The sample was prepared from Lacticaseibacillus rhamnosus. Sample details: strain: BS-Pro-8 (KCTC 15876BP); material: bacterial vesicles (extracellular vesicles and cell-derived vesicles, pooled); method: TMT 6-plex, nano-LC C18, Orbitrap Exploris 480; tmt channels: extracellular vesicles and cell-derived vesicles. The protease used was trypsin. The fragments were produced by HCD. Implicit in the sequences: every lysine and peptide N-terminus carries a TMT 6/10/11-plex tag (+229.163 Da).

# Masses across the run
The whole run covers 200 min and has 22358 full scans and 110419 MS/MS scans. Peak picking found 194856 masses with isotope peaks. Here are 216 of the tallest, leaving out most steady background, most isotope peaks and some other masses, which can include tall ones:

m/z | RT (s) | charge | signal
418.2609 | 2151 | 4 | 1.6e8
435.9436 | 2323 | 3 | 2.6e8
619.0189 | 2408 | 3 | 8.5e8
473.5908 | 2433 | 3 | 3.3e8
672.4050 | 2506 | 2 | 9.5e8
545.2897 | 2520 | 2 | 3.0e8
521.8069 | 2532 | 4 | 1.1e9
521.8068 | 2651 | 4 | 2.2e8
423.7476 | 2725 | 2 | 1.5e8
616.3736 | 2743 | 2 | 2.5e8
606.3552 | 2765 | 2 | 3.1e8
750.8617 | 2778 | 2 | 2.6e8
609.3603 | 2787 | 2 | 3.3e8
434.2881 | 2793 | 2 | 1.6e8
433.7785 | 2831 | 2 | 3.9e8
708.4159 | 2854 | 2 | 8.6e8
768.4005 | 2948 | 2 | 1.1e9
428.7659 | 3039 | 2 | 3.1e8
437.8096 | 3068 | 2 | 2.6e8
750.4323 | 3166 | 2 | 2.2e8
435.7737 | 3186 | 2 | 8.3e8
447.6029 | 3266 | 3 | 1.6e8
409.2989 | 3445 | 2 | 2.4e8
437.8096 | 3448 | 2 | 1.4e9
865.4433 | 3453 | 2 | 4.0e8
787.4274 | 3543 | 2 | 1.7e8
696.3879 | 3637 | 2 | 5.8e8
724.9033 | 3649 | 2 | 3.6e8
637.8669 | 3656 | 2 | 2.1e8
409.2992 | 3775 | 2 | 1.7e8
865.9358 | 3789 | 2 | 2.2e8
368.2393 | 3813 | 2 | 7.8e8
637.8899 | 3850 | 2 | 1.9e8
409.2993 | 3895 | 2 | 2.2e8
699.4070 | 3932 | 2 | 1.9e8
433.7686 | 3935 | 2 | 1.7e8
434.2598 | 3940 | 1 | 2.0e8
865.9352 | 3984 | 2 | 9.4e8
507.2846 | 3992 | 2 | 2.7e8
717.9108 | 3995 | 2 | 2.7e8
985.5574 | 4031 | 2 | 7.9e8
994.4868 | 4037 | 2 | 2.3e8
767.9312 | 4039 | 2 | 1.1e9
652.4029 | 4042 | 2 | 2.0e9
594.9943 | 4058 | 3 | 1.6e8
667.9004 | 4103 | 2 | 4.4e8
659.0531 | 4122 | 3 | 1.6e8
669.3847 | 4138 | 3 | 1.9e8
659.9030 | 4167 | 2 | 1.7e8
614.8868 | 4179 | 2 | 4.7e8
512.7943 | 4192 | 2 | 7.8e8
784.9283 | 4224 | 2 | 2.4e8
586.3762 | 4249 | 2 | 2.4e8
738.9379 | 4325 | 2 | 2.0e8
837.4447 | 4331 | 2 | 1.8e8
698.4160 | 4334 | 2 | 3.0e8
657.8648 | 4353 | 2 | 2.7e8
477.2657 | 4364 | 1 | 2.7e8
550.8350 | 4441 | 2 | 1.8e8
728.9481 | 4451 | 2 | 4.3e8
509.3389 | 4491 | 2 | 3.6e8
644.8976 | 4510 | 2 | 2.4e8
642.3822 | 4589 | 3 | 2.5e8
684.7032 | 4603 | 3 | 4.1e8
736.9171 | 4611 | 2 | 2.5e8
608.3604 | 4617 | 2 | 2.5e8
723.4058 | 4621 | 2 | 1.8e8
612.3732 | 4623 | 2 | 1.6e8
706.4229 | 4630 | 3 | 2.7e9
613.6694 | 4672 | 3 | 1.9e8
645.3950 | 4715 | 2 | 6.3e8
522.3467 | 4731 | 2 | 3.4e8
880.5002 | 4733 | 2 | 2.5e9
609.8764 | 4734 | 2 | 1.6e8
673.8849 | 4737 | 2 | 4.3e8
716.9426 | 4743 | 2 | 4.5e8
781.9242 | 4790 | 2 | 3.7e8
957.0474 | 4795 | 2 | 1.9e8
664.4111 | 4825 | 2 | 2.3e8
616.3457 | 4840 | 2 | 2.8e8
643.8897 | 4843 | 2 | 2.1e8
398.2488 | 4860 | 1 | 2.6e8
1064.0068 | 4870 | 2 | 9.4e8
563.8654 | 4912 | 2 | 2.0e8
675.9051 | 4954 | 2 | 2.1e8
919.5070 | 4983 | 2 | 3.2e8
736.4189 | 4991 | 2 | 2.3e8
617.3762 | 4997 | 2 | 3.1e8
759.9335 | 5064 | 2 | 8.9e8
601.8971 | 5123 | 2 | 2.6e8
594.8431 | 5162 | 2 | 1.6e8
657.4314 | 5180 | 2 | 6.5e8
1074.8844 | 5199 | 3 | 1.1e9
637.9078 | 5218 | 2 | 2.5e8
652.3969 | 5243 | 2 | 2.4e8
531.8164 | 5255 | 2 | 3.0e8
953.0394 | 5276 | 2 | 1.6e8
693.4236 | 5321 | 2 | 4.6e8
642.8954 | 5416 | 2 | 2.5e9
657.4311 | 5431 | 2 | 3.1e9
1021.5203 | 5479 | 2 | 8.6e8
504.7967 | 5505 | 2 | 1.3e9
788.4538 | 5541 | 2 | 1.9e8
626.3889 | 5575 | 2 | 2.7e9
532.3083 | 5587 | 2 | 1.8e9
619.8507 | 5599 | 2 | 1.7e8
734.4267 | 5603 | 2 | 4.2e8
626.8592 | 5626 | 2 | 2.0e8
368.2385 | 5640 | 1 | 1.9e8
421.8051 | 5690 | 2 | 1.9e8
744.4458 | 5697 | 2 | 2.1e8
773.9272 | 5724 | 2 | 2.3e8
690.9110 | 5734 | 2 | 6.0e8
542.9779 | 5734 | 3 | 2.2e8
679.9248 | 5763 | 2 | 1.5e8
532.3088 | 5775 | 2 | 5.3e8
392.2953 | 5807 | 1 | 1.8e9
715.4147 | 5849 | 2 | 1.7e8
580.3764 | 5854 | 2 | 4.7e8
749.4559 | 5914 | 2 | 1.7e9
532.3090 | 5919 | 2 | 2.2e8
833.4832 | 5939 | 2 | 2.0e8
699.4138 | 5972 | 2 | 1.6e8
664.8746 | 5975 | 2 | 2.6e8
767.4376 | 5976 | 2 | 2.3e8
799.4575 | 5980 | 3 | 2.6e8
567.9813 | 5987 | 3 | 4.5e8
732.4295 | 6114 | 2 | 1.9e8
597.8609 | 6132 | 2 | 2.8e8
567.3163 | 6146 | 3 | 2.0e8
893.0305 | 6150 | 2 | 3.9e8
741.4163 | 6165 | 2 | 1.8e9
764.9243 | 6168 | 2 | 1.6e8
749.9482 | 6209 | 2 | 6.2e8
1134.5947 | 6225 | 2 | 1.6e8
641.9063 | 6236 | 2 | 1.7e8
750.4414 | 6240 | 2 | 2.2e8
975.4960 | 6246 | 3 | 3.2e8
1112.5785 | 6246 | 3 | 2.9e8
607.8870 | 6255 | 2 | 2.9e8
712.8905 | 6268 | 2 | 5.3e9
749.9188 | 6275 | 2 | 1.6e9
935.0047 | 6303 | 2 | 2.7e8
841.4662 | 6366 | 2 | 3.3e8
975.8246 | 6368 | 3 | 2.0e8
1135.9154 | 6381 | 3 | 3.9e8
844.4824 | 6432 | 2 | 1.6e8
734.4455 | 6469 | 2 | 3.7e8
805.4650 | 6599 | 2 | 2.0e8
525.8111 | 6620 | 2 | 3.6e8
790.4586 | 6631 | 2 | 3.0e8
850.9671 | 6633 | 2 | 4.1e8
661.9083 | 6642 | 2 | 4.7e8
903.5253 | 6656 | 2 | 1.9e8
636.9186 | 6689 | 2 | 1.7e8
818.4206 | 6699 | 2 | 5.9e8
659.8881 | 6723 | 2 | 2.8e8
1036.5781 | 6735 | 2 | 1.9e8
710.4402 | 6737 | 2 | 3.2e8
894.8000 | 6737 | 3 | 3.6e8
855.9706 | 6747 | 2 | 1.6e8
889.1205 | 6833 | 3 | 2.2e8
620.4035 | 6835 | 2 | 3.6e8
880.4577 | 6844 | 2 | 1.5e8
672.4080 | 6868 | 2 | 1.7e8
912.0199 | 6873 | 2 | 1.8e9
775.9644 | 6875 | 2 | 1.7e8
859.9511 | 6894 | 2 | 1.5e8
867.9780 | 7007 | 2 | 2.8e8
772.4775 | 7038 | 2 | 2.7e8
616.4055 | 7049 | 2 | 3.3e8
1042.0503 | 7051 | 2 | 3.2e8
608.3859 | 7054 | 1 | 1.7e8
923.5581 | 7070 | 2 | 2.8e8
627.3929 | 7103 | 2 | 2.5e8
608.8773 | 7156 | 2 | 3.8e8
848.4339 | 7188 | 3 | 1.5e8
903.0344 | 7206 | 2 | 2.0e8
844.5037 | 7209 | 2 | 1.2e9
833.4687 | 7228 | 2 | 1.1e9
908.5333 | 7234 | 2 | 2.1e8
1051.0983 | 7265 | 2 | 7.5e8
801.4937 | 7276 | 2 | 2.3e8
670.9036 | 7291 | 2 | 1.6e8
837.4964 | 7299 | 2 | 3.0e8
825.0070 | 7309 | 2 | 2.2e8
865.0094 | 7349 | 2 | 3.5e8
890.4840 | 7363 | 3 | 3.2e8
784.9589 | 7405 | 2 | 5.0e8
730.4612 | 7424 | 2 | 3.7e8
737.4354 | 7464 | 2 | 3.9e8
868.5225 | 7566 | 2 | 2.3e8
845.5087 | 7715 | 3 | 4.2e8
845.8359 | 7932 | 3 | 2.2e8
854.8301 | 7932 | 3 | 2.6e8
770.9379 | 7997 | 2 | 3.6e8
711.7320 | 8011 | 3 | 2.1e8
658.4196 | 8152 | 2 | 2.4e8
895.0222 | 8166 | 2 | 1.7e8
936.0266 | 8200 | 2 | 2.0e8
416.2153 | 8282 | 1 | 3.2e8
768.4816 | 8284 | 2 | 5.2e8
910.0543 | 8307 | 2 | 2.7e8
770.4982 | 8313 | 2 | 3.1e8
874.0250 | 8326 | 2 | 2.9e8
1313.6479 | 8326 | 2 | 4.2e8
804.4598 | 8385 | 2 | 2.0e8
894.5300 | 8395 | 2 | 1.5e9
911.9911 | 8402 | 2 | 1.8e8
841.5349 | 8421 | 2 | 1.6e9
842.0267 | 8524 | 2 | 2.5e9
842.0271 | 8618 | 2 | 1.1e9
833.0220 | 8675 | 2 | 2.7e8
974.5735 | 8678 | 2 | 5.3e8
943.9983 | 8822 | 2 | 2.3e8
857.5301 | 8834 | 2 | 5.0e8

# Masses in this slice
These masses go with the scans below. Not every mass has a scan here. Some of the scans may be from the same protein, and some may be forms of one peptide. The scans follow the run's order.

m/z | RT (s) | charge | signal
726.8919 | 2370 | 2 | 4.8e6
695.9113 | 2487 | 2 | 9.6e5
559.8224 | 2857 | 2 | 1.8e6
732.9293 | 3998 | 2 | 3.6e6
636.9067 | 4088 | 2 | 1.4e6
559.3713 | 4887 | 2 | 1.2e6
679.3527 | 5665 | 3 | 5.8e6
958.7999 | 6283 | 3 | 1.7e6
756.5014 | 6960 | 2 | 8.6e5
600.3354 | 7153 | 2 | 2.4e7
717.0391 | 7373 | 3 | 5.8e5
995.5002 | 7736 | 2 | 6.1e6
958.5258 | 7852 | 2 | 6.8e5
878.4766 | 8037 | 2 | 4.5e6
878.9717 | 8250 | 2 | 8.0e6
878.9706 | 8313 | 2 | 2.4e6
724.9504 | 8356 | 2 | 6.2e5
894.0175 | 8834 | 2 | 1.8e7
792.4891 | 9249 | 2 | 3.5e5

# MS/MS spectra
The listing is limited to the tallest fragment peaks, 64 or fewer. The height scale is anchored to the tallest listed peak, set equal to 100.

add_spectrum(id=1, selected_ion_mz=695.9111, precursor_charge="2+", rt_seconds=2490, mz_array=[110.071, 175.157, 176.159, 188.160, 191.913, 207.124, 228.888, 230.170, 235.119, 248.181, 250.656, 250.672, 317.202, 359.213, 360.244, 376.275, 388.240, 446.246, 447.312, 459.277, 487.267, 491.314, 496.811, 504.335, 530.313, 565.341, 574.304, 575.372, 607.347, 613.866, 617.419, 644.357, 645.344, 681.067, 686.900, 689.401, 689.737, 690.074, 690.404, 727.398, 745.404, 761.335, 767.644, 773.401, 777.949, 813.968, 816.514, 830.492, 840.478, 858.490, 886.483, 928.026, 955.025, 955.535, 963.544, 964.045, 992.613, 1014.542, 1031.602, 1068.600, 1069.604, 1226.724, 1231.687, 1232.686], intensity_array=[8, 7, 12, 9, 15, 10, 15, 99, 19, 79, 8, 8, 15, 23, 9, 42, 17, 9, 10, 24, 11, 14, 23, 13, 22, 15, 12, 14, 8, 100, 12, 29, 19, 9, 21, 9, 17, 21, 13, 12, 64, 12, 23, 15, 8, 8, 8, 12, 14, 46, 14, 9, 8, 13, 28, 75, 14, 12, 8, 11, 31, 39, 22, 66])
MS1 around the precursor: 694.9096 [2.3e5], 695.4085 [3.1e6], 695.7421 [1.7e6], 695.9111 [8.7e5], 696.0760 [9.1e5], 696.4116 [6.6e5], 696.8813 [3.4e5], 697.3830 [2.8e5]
Leading candidate: ESQAQLQK at M+1
Estimated confidence: very likely
Could also be: none
Explained peaks:
ion	m/z
whole tag	230.170
b1	359.213
y1	376.275
b2	446.246
y2	504.335
b3	574.304
y3	617.419
b4	645.344
p-NH3++	686.900
a5	745.404
b5	773.401
y5	816.514
a6	858.490
b6	886.483
b7	1014.542
y7	1031.602

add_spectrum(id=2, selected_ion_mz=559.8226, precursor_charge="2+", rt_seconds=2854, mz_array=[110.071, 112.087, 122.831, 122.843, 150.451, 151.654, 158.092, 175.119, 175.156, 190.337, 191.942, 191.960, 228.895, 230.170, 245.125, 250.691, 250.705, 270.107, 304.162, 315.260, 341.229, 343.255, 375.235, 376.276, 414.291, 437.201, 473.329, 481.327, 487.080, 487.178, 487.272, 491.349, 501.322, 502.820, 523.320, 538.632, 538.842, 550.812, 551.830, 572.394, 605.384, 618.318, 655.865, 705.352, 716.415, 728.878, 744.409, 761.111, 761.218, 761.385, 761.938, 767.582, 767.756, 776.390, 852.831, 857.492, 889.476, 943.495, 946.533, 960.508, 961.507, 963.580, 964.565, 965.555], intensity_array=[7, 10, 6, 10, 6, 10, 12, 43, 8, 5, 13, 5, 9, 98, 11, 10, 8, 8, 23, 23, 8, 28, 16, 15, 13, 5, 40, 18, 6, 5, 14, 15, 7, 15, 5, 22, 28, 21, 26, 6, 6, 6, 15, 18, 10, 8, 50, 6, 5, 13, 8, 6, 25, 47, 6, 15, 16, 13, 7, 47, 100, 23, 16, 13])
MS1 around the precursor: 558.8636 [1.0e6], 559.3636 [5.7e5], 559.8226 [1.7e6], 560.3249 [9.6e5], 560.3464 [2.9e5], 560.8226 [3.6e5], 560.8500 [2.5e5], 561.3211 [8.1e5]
Leading candidate: IASGGELSR
Estimated confidence: near certain
Could also be: none
Explained peaks:
ion	m/z
immonium R-NH3	112.087
y1-NH3	158.092
y1	175.119
whole tag	230.170
y2-NH3	245.125
a1	315.260
b1	343.255
y3	375.235
b2	414.291
a3	473.329
b3	501.322
p-H2O++	550.812
y6	618.318
y7	705.352
a6	716.415
b6	744.409
y8	776.390
b7	857.492

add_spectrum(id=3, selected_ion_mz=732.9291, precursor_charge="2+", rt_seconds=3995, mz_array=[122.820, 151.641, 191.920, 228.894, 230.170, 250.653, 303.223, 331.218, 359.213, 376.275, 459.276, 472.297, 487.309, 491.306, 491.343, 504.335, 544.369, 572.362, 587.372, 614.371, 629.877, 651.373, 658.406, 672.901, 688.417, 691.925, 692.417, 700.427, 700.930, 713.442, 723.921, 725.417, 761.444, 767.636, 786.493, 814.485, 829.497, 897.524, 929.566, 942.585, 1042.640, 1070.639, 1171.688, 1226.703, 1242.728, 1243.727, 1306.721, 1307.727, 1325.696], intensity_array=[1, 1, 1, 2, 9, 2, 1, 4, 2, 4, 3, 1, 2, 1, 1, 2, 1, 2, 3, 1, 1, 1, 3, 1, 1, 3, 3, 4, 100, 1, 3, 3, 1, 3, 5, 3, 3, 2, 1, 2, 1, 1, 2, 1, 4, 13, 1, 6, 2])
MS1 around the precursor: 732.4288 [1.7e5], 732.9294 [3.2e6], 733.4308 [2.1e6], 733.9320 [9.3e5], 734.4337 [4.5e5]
Leading candidate: TQIEIM(ox)QK
Estimated confidence: very likely
Could also be: none
Explained peaks:
ion	m/z
whole tag	230.170
a1	303.223
b1	331.218
y1	376.275
b2	459.276
y2-NH3	487.309
y2	504.335
a3	544.369
b3	572.362
y3-CH4SO	587.372
y3	651.373
p-CH4SO++	700.930
p-H2O++	723.921
a5	786.493
b5	814.485
y5-CH4SO	829.497
b6-CH4SO	897.524
y6-CH4SO	942.585
y7-CH4SO	1070.639

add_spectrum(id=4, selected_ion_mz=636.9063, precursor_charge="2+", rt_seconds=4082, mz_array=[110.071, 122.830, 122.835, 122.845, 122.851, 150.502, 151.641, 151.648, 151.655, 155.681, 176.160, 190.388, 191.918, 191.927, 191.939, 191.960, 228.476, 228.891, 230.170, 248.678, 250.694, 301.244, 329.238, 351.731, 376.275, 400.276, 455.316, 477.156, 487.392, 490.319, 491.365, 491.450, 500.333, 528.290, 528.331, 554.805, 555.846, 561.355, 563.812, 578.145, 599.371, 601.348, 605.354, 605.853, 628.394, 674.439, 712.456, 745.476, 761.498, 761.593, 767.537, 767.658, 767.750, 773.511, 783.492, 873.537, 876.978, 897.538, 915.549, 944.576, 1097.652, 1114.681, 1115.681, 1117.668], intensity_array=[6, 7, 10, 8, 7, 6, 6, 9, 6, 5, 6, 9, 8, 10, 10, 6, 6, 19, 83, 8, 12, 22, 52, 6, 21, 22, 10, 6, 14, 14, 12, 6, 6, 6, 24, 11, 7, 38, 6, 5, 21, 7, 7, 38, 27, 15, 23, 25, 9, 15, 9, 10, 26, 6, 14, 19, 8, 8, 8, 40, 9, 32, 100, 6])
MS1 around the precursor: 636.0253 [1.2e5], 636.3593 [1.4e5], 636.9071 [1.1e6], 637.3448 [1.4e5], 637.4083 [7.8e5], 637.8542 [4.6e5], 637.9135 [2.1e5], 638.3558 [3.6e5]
Leading candidate: VAQAIANK
Estimated confidence: near certain
Could also be: none
Explained peaks:
ion	m/z
whole tag	230.170
a1	301.244
b1	329.238
y1	376.275
b2	400.276
y2	490.319
b3	528.331
y3	561.355
b4	599.371
p-NH3++	628.394
y4	674.439
b5	712.456
y5	745.476
b6	783.492
y6	873.537
b7	897.538
y7	944.576

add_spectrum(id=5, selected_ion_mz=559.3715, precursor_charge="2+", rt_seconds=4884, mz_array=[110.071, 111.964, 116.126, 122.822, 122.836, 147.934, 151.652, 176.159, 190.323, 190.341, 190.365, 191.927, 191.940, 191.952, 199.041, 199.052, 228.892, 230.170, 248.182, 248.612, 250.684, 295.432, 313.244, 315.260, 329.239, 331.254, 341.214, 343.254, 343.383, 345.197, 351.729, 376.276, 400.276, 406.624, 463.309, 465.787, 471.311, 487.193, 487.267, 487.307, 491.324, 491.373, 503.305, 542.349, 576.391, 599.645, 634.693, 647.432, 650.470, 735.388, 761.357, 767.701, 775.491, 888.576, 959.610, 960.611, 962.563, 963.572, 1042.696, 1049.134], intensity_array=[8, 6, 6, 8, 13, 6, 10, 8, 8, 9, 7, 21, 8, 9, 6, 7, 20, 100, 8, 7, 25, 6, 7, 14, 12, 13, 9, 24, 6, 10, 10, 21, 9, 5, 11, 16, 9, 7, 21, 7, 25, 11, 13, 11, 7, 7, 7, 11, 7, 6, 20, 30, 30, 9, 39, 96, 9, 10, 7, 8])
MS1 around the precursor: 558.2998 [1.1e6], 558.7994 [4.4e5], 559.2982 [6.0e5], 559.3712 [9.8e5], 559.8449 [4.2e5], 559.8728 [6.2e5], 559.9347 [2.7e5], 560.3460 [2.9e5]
Leading candidate: LGAALSK
Estimated confidence: near certain
Could also be: none
Explained peaks:
ion	m/z
whole tag	230.170
a1	315.260
b1	343.254
y1	376.276
b2	400.276
y2	463.309
b3	471.311
b4	542.349
y3	576.391
y4	647.432
y6	775.491

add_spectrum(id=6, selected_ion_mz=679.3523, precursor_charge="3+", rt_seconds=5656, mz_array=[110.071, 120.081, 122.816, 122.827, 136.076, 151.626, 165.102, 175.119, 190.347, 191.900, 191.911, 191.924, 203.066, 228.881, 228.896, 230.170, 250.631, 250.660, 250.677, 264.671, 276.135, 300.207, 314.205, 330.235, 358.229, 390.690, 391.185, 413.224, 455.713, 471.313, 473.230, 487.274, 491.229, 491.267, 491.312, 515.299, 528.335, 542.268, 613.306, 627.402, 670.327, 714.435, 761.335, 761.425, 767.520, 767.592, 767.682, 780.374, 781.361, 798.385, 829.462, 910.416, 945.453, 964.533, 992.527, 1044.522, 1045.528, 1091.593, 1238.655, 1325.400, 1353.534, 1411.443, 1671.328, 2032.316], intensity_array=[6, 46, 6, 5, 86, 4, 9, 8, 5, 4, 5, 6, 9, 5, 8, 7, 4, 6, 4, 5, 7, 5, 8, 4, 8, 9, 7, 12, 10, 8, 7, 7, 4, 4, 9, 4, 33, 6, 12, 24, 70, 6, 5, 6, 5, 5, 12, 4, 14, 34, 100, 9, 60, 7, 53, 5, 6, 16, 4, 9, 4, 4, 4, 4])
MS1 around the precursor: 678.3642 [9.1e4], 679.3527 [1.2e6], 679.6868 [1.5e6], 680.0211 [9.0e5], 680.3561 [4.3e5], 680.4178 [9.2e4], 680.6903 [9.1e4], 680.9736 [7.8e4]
Leading candidate: QLGVSDYVFQGAEHTR
Estimated confidence: near certain
Could also be: none
Explained peaks:
ion	m/z
immonium H	110.071
immonium F	120.081
immonium Y	136.076
y1	175.119
internal-SD	203.066
whole tag	230.170
internal-FQ	276.135
a1	330.235
b1	358.229
y7-H2O++	390.690
y7-NH3++	391.185
y3	413.224
b2	471.313
y8++	473.230
b3	528.335
y4	542.268
y5	613.306
b4	627.402
y6	670.327
b5	714.435
y7-H2O	780.374
y7-NH3	781.361
y7	798.385
b6	829.462
y8	945.453
a7	964.533
b7	992.527
y9	1044.522
y9 isotope	1045.528
b8	1091.593
b9	1238.655

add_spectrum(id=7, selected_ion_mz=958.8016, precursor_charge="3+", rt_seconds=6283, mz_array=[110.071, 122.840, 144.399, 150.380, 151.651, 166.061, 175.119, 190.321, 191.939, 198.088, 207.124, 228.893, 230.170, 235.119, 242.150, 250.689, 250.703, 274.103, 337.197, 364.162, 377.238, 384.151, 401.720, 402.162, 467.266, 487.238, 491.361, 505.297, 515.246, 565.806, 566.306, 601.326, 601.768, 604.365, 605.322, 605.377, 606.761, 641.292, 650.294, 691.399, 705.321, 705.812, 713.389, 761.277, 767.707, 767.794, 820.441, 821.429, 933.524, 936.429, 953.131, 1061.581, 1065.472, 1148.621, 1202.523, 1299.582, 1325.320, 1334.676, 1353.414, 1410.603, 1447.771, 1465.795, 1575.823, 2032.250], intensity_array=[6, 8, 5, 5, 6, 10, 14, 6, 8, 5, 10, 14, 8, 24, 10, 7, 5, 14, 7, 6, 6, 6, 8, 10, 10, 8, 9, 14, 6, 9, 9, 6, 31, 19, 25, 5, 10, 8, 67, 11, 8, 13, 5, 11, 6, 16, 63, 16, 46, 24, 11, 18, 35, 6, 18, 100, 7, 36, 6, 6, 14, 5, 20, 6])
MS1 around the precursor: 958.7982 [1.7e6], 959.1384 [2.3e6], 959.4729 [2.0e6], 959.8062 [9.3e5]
Leading candidate: FQVSEIQSADLQPHEDTDLSTER
Estimated confidence: near certain
Could also be: none
Explained peaks:
ion	m/z
immonium H	110.071
y1	175.119
internal-PH-CO	207.124
whole tag	230.170
internal-PH	235.119
internal-IQ	242.150
internal-SAD	274.103
internal-PHE	364.162
b1	377.238
internal-QSAD	402.162
b2	505.297
y10++	601.768
b3	604.365
y5	605.322
y11-H2O++	641.292
y11++	650.294
b4	691.399
y12-H2O++	705.321
y12-NH3++	705.812
b5	820.441
b6	933.524
y8	936.429
p-NH3+++	953.131
b7	1061.581
y9	1065.472
b8	1148.621
y10	1202.523
y11	1299.582
b10	1334.676
y12-NH3	1410.603
b11	1447.771
b12	1575.823

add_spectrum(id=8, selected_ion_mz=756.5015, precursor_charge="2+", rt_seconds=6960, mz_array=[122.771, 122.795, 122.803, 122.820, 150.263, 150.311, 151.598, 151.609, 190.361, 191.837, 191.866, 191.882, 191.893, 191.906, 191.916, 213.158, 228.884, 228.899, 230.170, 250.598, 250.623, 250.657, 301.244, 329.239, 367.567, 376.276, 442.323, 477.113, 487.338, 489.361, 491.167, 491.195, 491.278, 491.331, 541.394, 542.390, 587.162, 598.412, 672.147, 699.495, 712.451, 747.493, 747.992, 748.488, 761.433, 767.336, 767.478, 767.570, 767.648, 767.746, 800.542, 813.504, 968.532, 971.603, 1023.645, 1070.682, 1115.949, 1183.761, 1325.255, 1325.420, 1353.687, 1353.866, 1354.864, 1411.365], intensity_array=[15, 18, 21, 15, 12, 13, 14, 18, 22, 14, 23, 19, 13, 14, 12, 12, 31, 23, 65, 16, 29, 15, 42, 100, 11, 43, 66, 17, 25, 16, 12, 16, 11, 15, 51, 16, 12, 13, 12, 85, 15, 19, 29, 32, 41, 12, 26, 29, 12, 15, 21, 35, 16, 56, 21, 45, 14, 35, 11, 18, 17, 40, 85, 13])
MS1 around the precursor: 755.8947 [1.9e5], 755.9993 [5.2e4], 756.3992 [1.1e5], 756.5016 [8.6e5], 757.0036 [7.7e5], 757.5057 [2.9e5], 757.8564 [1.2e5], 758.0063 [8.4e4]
Leading candidate: VIVGNTPLIK
Estimated confidence: near certain
Could also be: none
Explained peaks:
ion	m/z
internal-IV	213.158
whole tag	230.170
a1	301.244
b1	329.239
y1	376.276
b2	442.323
y2	489.361
b3	541.394
b4	598.412
y4	699.495
b5	712.451
p-H2O++	747.493
p-NH3++	747.992
p-NH3++ isotope	748.488
y5	800.542
b6	813.504
y7	971.603
b8	1023.645
y8	1070.682
y9	1183.761

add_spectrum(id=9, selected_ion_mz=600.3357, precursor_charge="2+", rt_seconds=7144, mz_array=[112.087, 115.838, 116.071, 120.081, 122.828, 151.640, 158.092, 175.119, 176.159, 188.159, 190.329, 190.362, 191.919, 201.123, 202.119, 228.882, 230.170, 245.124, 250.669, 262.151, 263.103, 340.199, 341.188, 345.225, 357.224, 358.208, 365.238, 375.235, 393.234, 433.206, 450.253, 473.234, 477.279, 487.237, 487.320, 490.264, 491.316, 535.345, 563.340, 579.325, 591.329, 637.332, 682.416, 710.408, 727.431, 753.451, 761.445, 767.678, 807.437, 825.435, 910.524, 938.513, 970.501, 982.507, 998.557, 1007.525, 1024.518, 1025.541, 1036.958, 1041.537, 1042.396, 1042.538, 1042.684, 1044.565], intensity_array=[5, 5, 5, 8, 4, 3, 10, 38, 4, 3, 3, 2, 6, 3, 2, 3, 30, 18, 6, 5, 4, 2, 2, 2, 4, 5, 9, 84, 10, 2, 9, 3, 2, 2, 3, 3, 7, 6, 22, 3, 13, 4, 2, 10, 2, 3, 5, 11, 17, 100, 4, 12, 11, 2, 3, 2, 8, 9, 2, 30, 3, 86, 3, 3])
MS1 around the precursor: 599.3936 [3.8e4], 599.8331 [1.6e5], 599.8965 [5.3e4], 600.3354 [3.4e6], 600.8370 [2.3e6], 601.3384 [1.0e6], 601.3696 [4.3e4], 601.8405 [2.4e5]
Leading candidate: YGLFDLSR
Estimated confidence: near certain
Could also be: none
Explained peaks:
ion	m/z
immonium R-NH3	112.087
immonium F	120.081
y1-NH3	158.092
y1	175.119
internal-LS	201.123
whole tag	230.170
y2-NH3	245.124
y2	262.151
internal-FD	263.103
y3-H2O	357.224
y3-NH3	358.208
a1	365.238
y3	375.235
b1	393.234
internal-GLFD	433.206
b2	450.253
y4-NH3	473.234
y4	490.264
a3	535.345
b3	563.340
p-H2O++	591.329
y5	637.332
a4	682.416
b4	710.408
y7	807.437
b5	825.435
a6	910.524
b6	938.513

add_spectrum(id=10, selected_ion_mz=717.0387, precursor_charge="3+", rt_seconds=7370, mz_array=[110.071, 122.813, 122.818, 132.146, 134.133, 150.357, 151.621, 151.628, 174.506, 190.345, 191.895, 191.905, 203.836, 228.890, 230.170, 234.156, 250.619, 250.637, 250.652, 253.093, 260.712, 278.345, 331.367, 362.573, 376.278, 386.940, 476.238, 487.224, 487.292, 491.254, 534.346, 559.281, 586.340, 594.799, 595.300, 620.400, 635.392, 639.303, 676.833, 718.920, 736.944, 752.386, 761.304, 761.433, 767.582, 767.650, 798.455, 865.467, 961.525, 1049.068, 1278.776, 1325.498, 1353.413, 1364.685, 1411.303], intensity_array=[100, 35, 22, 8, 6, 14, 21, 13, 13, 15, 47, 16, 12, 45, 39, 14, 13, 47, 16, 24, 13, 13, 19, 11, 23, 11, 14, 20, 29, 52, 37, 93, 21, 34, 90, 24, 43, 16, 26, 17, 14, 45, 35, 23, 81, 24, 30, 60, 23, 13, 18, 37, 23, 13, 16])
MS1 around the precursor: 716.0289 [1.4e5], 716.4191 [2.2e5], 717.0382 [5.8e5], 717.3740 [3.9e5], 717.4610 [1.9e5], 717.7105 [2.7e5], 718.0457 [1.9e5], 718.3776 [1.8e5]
Leading candidate: MDYLLHDAYYTGTK
Estimated confidence: near certain
Could also be: none
Explained peaks:
ion	m/z
immonium H	110.071
whole tag	230.170
y1	376.278
b2	476.238
y3	534.346
b7++	559.281
b8++	594.799
y4	635.392
b3	639.303
b4	752.386
y5	798.455
b5	865.467
y6	961.525

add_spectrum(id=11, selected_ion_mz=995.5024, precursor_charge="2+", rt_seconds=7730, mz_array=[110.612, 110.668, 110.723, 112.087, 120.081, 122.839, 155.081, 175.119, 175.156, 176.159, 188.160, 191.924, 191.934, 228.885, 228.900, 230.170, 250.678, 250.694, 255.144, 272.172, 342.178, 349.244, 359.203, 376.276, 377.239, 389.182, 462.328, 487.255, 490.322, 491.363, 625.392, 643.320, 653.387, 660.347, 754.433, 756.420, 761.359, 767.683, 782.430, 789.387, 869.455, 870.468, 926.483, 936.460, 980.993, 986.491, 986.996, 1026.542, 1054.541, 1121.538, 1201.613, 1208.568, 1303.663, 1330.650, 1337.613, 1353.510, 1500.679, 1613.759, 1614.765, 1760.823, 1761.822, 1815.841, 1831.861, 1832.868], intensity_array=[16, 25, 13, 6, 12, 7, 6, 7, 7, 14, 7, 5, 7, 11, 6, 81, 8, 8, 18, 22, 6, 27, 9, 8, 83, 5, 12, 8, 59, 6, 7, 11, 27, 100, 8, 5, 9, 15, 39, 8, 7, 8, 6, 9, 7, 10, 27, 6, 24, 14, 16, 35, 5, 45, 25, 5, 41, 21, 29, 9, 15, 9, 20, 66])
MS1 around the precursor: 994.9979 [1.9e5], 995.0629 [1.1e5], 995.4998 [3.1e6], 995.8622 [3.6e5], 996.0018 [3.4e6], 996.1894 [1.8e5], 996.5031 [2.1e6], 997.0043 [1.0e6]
Leading candidate: FLYESGQFEPGFSPR
Estimated confidence: near certain
Could also be: none
Explained peaks:
ion	m/z
immonium R-NH3	112.087
immonium F	120.081
internal-PG	155.081
y1	175.119
whole tag	230.170
y2-NH3	255.144
y2	272.172
y3-NH3	342.178
a1	349.244
y3	359.203
b1	377.239
internal-PGFS	389.182
a2	462.328
b2	490.322
a3	625.392
y6-NH3	643.320
b3	653.387
y6	660.347
a4	754.433
b4	782.430
y7	789.387
b5	869.455
b6	926.483
y8	936.460
p-H2O++	986.491
a7	1026.542
b7	1054.541
y10	1121.538
b8	1201.613
y11	1208.568
b9	1330.650
y12	1337.613
y13	1500.679
y14	1613.759
b12-NH3	1614.765

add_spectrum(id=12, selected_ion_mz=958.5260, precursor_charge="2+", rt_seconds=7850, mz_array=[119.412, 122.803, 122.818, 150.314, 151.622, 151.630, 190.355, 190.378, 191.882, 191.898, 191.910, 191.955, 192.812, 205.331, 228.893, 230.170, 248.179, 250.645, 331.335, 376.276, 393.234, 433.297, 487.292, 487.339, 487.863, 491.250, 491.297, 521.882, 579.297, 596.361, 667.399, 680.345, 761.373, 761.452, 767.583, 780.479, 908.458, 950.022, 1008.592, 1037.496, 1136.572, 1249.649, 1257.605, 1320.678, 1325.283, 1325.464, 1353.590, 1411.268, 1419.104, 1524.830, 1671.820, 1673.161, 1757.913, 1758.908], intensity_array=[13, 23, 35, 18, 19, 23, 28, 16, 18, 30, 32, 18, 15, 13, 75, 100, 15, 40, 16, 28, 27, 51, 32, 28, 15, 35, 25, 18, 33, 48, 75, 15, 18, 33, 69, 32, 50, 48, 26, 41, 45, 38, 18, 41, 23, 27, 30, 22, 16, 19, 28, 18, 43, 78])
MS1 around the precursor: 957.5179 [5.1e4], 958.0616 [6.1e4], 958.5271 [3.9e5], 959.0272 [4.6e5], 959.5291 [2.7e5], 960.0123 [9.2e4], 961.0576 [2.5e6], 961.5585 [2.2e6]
Leading candidate: YGETLDEVIAYGK
Estimated confidence: near certain
Could also be: none
Explained peaks:
ion	m/z
whole tag	230.170
y1	376.276
b1	393.234
y2	433.297
b3	579.297
y3	596.361
y4	667.399
b4	680.345
y5	780.479
b6	908.458
y7	1008.592
b7	1037.496
b8	1136.572
b9	1249.649
b10	1320.678

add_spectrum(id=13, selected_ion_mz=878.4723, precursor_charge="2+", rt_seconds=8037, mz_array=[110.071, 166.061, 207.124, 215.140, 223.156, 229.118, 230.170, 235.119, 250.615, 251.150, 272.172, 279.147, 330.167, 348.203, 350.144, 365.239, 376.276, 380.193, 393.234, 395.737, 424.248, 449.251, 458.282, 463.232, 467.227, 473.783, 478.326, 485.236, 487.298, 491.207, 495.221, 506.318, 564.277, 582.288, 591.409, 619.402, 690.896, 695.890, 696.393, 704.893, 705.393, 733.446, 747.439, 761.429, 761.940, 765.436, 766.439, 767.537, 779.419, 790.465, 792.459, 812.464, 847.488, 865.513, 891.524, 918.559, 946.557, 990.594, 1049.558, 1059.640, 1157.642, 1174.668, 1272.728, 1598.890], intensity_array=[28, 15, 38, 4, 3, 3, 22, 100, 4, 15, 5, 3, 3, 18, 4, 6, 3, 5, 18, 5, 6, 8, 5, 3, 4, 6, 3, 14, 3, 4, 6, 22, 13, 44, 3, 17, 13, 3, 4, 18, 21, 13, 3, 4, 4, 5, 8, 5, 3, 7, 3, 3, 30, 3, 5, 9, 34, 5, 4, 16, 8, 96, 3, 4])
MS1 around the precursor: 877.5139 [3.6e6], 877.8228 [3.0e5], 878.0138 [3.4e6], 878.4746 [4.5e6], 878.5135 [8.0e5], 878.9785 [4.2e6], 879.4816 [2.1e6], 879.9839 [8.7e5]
Leading candidate: YLLNGGVIDPHLTD
Estimated confidence: very likely
Could also be: none
Explained peaks:
ion	m/z
immonium H	110.071
internal-PH-CO	207.124
internal-LT	215.140
internal-HL-CO	223.156
internal-ID	229.118
whole tag	230.170
internal-PH	235.119
internal-HL	251.150
y3-H2O	330.167
internal-PHL	348.203
internal-DPH	350.144
a1	365.239
b1	393.234
internal-PHLT	449.251
internal-IDPH	463.232
y4-H2O	467.227
a2	478.326
y4	485.236
b2	506.318
y5-H2O	564.277
y5	582.288
a3	591.409
b3	619.402
b11-H2O++	695.890
b11-H2O++ isotope	696.393
b11++	704.893
b11++ isotope	705.393
b4	733.446
b12++	761.429
b5	790.465
b6	847.488
a7	918.559
b7	946.557
b8	1059.640
b9-NH3	1157.642
b9	1174.668

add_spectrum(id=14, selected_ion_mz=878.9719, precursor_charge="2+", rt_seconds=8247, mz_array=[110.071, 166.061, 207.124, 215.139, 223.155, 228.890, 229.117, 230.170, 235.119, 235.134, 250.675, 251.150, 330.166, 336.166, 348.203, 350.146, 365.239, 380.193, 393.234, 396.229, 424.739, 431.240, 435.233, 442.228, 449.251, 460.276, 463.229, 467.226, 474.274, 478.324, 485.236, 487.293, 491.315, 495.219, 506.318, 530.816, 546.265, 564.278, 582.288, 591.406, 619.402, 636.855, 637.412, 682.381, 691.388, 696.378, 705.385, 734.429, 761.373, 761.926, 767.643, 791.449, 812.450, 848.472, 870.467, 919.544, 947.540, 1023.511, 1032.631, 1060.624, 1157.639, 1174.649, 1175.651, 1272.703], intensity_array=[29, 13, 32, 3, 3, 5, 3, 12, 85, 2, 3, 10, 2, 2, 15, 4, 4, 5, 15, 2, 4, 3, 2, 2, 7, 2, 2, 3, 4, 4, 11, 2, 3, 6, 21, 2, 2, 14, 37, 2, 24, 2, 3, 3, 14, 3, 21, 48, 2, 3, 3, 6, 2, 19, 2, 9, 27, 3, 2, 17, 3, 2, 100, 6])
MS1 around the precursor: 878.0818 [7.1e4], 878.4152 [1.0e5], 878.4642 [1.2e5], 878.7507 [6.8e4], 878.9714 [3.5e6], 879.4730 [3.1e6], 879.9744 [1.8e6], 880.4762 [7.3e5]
Relative to scan 13, this peptide measures about 1.00 Da heavier. Recurring here: that scan's b1, b2, b3, y4 and y5. Moved by the same mass: that scan's b4 to 734.429, b5 to 791.449, b6 to 848.472, b7 to 947.540, b8 to 1060.624.
Leading candidate: YLLN(deam)GGVIDPHLTD
Estimated confidence: near certain
Could also be: none
Explained peaks:
ion	m/z
immonium H	110.071
internal-PH-CO	207.124
internal-LT	215.139
internal-HL-CO	223.155
internal-LN(deam)	229.117
whole tag	230.170
internal-PH	235.119
internal-HL	251.150
y3-H2O	330.166
internal-PHL	348.203
internal-DPH	350.146
a1	365.239
b1	393.234
internal-PHLT	449.251
internal-IDPH	463.229
y4-H2O	467.226
a2	478.324
y4	485.236
b2	506.318
y5-H2O	564.278
y5	582.288
a3	591.406
b3	619.402
b11-H2O++	696.378
b11++	705.385
b4	734.429
b12++	761.926
b5	791.449
b13++	812.450
b6	848.472
a7	919.544
b7	947.540
y10	1023.511
a8	1032.631
b8	1060.624
b9-H2O	1157.639
b9	1175.651
b10	1272.703

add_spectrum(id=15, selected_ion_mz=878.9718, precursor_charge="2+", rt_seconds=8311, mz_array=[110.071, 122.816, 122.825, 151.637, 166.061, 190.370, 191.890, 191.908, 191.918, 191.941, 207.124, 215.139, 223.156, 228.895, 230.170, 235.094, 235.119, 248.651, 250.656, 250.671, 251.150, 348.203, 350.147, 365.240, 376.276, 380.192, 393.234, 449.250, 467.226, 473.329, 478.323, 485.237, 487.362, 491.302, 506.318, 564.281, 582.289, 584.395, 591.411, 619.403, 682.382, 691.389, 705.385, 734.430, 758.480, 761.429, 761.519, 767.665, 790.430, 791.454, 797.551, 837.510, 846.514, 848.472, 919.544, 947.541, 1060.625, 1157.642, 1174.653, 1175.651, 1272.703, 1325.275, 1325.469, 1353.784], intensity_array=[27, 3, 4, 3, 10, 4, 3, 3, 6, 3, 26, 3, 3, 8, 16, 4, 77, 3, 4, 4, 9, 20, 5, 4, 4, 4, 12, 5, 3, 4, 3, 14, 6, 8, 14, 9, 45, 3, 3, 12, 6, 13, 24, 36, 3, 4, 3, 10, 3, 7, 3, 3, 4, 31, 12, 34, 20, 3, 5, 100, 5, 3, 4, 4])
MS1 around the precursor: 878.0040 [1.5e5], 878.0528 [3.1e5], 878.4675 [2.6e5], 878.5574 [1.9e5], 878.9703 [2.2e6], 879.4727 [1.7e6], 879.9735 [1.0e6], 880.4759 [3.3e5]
Same precursor as scan 14. Recurring here: that scan's b6, b7, b8, b9, b10, b11++, y4 and y5.
Leading candidate: YLLN(deam)GGVIDPHLTD
Estimated confidence: near certain
Could also be: none
Explained peaks:
ion	m/z
immonium H	110.071
internal-PH-CO	207.124
internal-LT	215.139
internal-HL-CO	223.156
whole tag	230.170
y2	235.094
internal-PH	235.119
internal-HL	251.150
internal-PHL	348.203
internal-DPH	350.147
a1	365.240
b1	393.234
internal-PHLT	449.250
y4-H2O	467.226
a2	478.323
y4	485.237
b2	506.318
y5-H2O	564.281
y5	582.289
a3	591.411
b3	619.403
b11++	705.385
b4	734.430
b5	791.454
b6	848.472
a7	919.544
b7	947.541
b8	1060.625
b9-H2O	1157.642
b9	1175.651
b10	1272.703

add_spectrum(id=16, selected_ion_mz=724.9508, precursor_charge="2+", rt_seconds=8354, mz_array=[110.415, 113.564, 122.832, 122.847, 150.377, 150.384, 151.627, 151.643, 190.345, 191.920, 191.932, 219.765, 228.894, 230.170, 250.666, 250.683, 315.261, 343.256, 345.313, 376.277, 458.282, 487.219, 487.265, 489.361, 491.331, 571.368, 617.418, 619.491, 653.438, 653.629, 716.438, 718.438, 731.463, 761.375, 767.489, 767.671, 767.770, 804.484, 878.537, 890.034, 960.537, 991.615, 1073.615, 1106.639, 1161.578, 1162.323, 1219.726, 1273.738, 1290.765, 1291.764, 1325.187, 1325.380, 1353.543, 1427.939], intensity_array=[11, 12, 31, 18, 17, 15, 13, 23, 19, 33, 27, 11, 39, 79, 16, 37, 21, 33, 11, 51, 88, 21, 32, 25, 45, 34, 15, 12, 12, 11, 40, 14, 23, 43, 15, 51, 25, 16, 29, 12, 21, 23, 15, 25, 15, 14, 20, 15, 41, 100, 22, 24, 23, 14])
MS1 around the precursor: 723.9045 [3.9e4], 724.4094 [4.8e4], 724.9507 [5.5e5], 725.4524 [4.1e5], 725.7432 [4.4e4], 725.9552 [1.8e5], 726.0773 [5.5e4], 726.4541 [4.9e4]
Leading candidate: LDLFNQLK
Estimated confidence: near certain
Could also be: none
Explained peaks:
ion	m/z
whole tag	230.170
a1	315.261
b1	343.256
y1	376.277
b2	458.282
y2	489.361
b3	571.368
y3	617.418
p-NH3++	716.438
b4	718.438
y4	731.463
y5	878.537
b6	960.537
y6	991.615
b7	1073.615
y7	1106.639

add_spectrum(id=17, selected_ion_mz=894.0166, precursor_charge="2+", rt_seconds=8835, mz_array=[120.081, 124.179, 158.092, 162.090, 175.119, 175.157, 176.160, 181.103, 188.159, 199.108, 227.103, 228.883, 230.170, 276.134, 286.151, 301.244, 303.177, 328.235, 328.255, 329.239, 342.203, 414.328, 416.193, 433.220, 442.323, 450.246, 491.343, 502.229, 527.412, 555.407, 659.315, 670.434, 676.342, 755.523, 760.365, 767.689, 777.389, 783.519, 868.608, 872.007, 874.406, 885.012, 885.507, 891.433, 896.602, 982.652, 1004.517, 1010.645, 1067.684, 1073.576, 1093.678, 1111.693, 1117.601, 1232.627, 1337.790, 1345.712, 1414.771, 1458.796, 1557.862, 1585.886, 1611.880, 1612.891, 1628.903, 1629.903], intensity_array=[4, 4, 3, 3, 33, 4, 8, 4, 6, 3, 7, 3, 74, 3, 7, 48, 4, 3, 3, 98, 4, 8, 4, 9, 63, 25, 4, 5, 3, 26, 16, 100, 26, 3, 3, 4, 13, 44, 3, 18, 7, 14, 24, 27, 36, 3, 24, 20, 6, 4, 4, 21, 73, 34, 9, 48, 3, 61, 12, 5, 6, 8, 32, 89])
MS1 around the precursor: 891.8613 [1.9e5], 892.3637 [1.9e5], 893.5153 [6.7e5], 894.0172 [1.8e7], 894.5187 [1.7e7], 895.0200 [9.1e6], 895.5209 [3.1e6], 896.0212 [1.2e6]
Leading candidate: VILDLINTPEFQR
Estimated confidence: near certain
Could also be: none
Explained peaks:
ion	m/z
immonium F	120.081
y1-NH3	158.092
y1	175.119
internal-TP	199.108
internal-PE	227.103
whole tag	230.170
internal-FQ	276.134
y2-NH3	286.151
a1	301.244
y2	303.177
b1	329.239
internal-ILD	342.203
a2	414.328
y3-NH3	433.220
b2	442.323
y3	450.246
internal-PEFQ	502.229
a3	527.412
b3	555.407
y5-NH3	659.315
b4	670.434
y5	676.342
a5	755.523
y6-NH3	760.365
y6	777.389
b5	783.519
a6	868.608
y7-NH3	874.406
p-H2O++	885.012
p-NH3++	885.507
y7	891.433
b6	896.602
a7	982.652
y8	1004.517
b7	1010.645
b8-H2O	1093.678
b8	1111.693
y9	1117.601
y10	1232.627
b10	1337.790
y11	1345.712
y12	1458.796

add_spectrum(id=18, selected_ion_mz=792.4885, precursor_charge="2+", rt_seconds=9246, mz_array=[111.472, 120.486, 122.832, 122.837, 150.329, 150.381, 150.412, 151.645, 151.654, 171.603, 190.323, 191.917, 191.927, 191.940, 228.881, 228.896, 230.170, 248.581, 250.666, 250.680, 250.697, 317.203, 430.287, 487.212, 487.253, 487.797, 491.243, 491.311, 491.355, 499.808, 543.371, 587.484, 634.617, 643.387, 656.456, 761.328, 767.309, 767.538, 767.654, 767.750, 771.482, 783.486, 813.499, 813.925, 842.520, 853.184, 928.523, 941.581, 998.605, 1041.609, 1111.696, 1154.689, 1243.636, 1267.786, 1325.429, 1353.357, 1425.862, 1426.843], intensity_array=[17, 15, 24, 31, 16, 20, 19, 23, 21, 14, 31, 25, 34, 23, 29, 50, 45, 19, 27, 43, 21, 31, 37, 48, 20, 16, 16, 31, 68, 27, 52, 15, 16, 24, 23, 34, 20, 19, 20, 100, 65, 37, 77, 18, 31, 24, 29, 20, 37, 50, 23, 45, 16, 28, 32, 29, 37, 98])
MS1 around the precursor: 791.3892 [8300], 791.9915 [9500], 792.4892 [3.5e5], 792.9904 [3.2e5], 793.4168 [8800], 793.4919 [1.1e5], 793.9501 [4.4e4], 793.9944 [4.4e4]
Leading candidate: SIIIDAVGLLAGGR
Estimated confidence: near certain
Could also be: none
Explained peaks:
ion	m/z
whole tag	230.170
b1	317.203
b2	430.287
b3	543.371
y7	643.387
b4	656.456
b5	771.482
p-H2O++	783.486
y9	813.499
b6	842.520
y10	928.523
b7	941.581
b8	998.605
y11	1041.609
b9	1111.696
y12	1154.689
y13	1267.786

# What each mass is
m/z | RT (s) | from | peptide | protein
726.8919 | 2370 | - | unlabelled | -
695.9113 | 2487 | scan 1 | ESQAQLQK at M+1 | recN
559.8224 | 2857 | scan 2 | IASGGELSR | recN
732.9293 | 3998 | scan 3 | TQIEIM(ox)QK | HD domain-containing protein (A0AAX0JYI9)
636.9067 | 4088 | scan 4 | VAQAIANK | recN
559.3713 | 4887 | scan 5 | LGAALSK | recN
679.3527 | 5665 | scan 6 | QLGVSDYVFQGAEHTR | HD domain-containing protein (A0AAX0JYI9)
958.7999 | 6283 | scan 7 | FQVSEIQSADLQPHEDTDLSTER | recN
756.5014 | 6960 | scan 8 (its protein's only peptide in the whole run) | VIVGNTPLIK | Putative response regulator RmnK (Q9EYJ7) (rests on one peptide)
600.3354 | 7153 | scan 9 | YGLFDLSR | HD domain-containing protein (A0AAX0JYI9)
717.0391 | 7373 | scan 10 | MDYLLHDAYYTGTK | HD domain-containing protein (A0AAX0JYI9)
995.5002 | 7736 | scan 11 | FLYESGQFEPGFSPR | HD domain-containing protein (A0AAX0JYI9)
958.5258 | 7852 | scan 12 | YGETLDEVIAYGK | recN
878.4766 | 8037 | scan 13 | YLLNGGVIDPHLTD | HD domain-containing protein (A0AAX0JYI9)
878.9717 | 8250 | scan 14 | YLLN(deam)GGVIDPHLTD | HD domain-containing protein (A0AAX0JYI9)
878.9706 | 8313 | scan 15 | YLLN(deam)GGVIDPHLTD | HD domain-containing protein (A0AAX0JYI9)
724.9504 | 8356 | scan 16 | LDLFNQLK | recN
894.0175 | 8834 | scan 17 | VILDLINTPEFQR | HD domain-containing protein (A0AAX0JYI9)
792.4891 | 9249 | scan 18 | SIIIDAVGLLAGGR | recN

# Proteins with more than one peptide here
- Scans 1, 2, 4, 5, 7, 12, 16 and 18: 8 peptides of DNA repair protein RecN (recN, A0AB74IE63). These scans cover residues 36-49, 197-219, 309-316, 319-331, 356-370, 433-441 and 472-479 of its 567 residues.
- Scans 3, 6, 9, 10, 11, 13, 14, 15 and 17: 7 peptides of HD domain-containing protein (BWR10_12460, A0AAX0JYI9). These scans cover residues 26-38, 44-59, 181-202, 260-274, 378-385 and 437-450 of its 450 residues.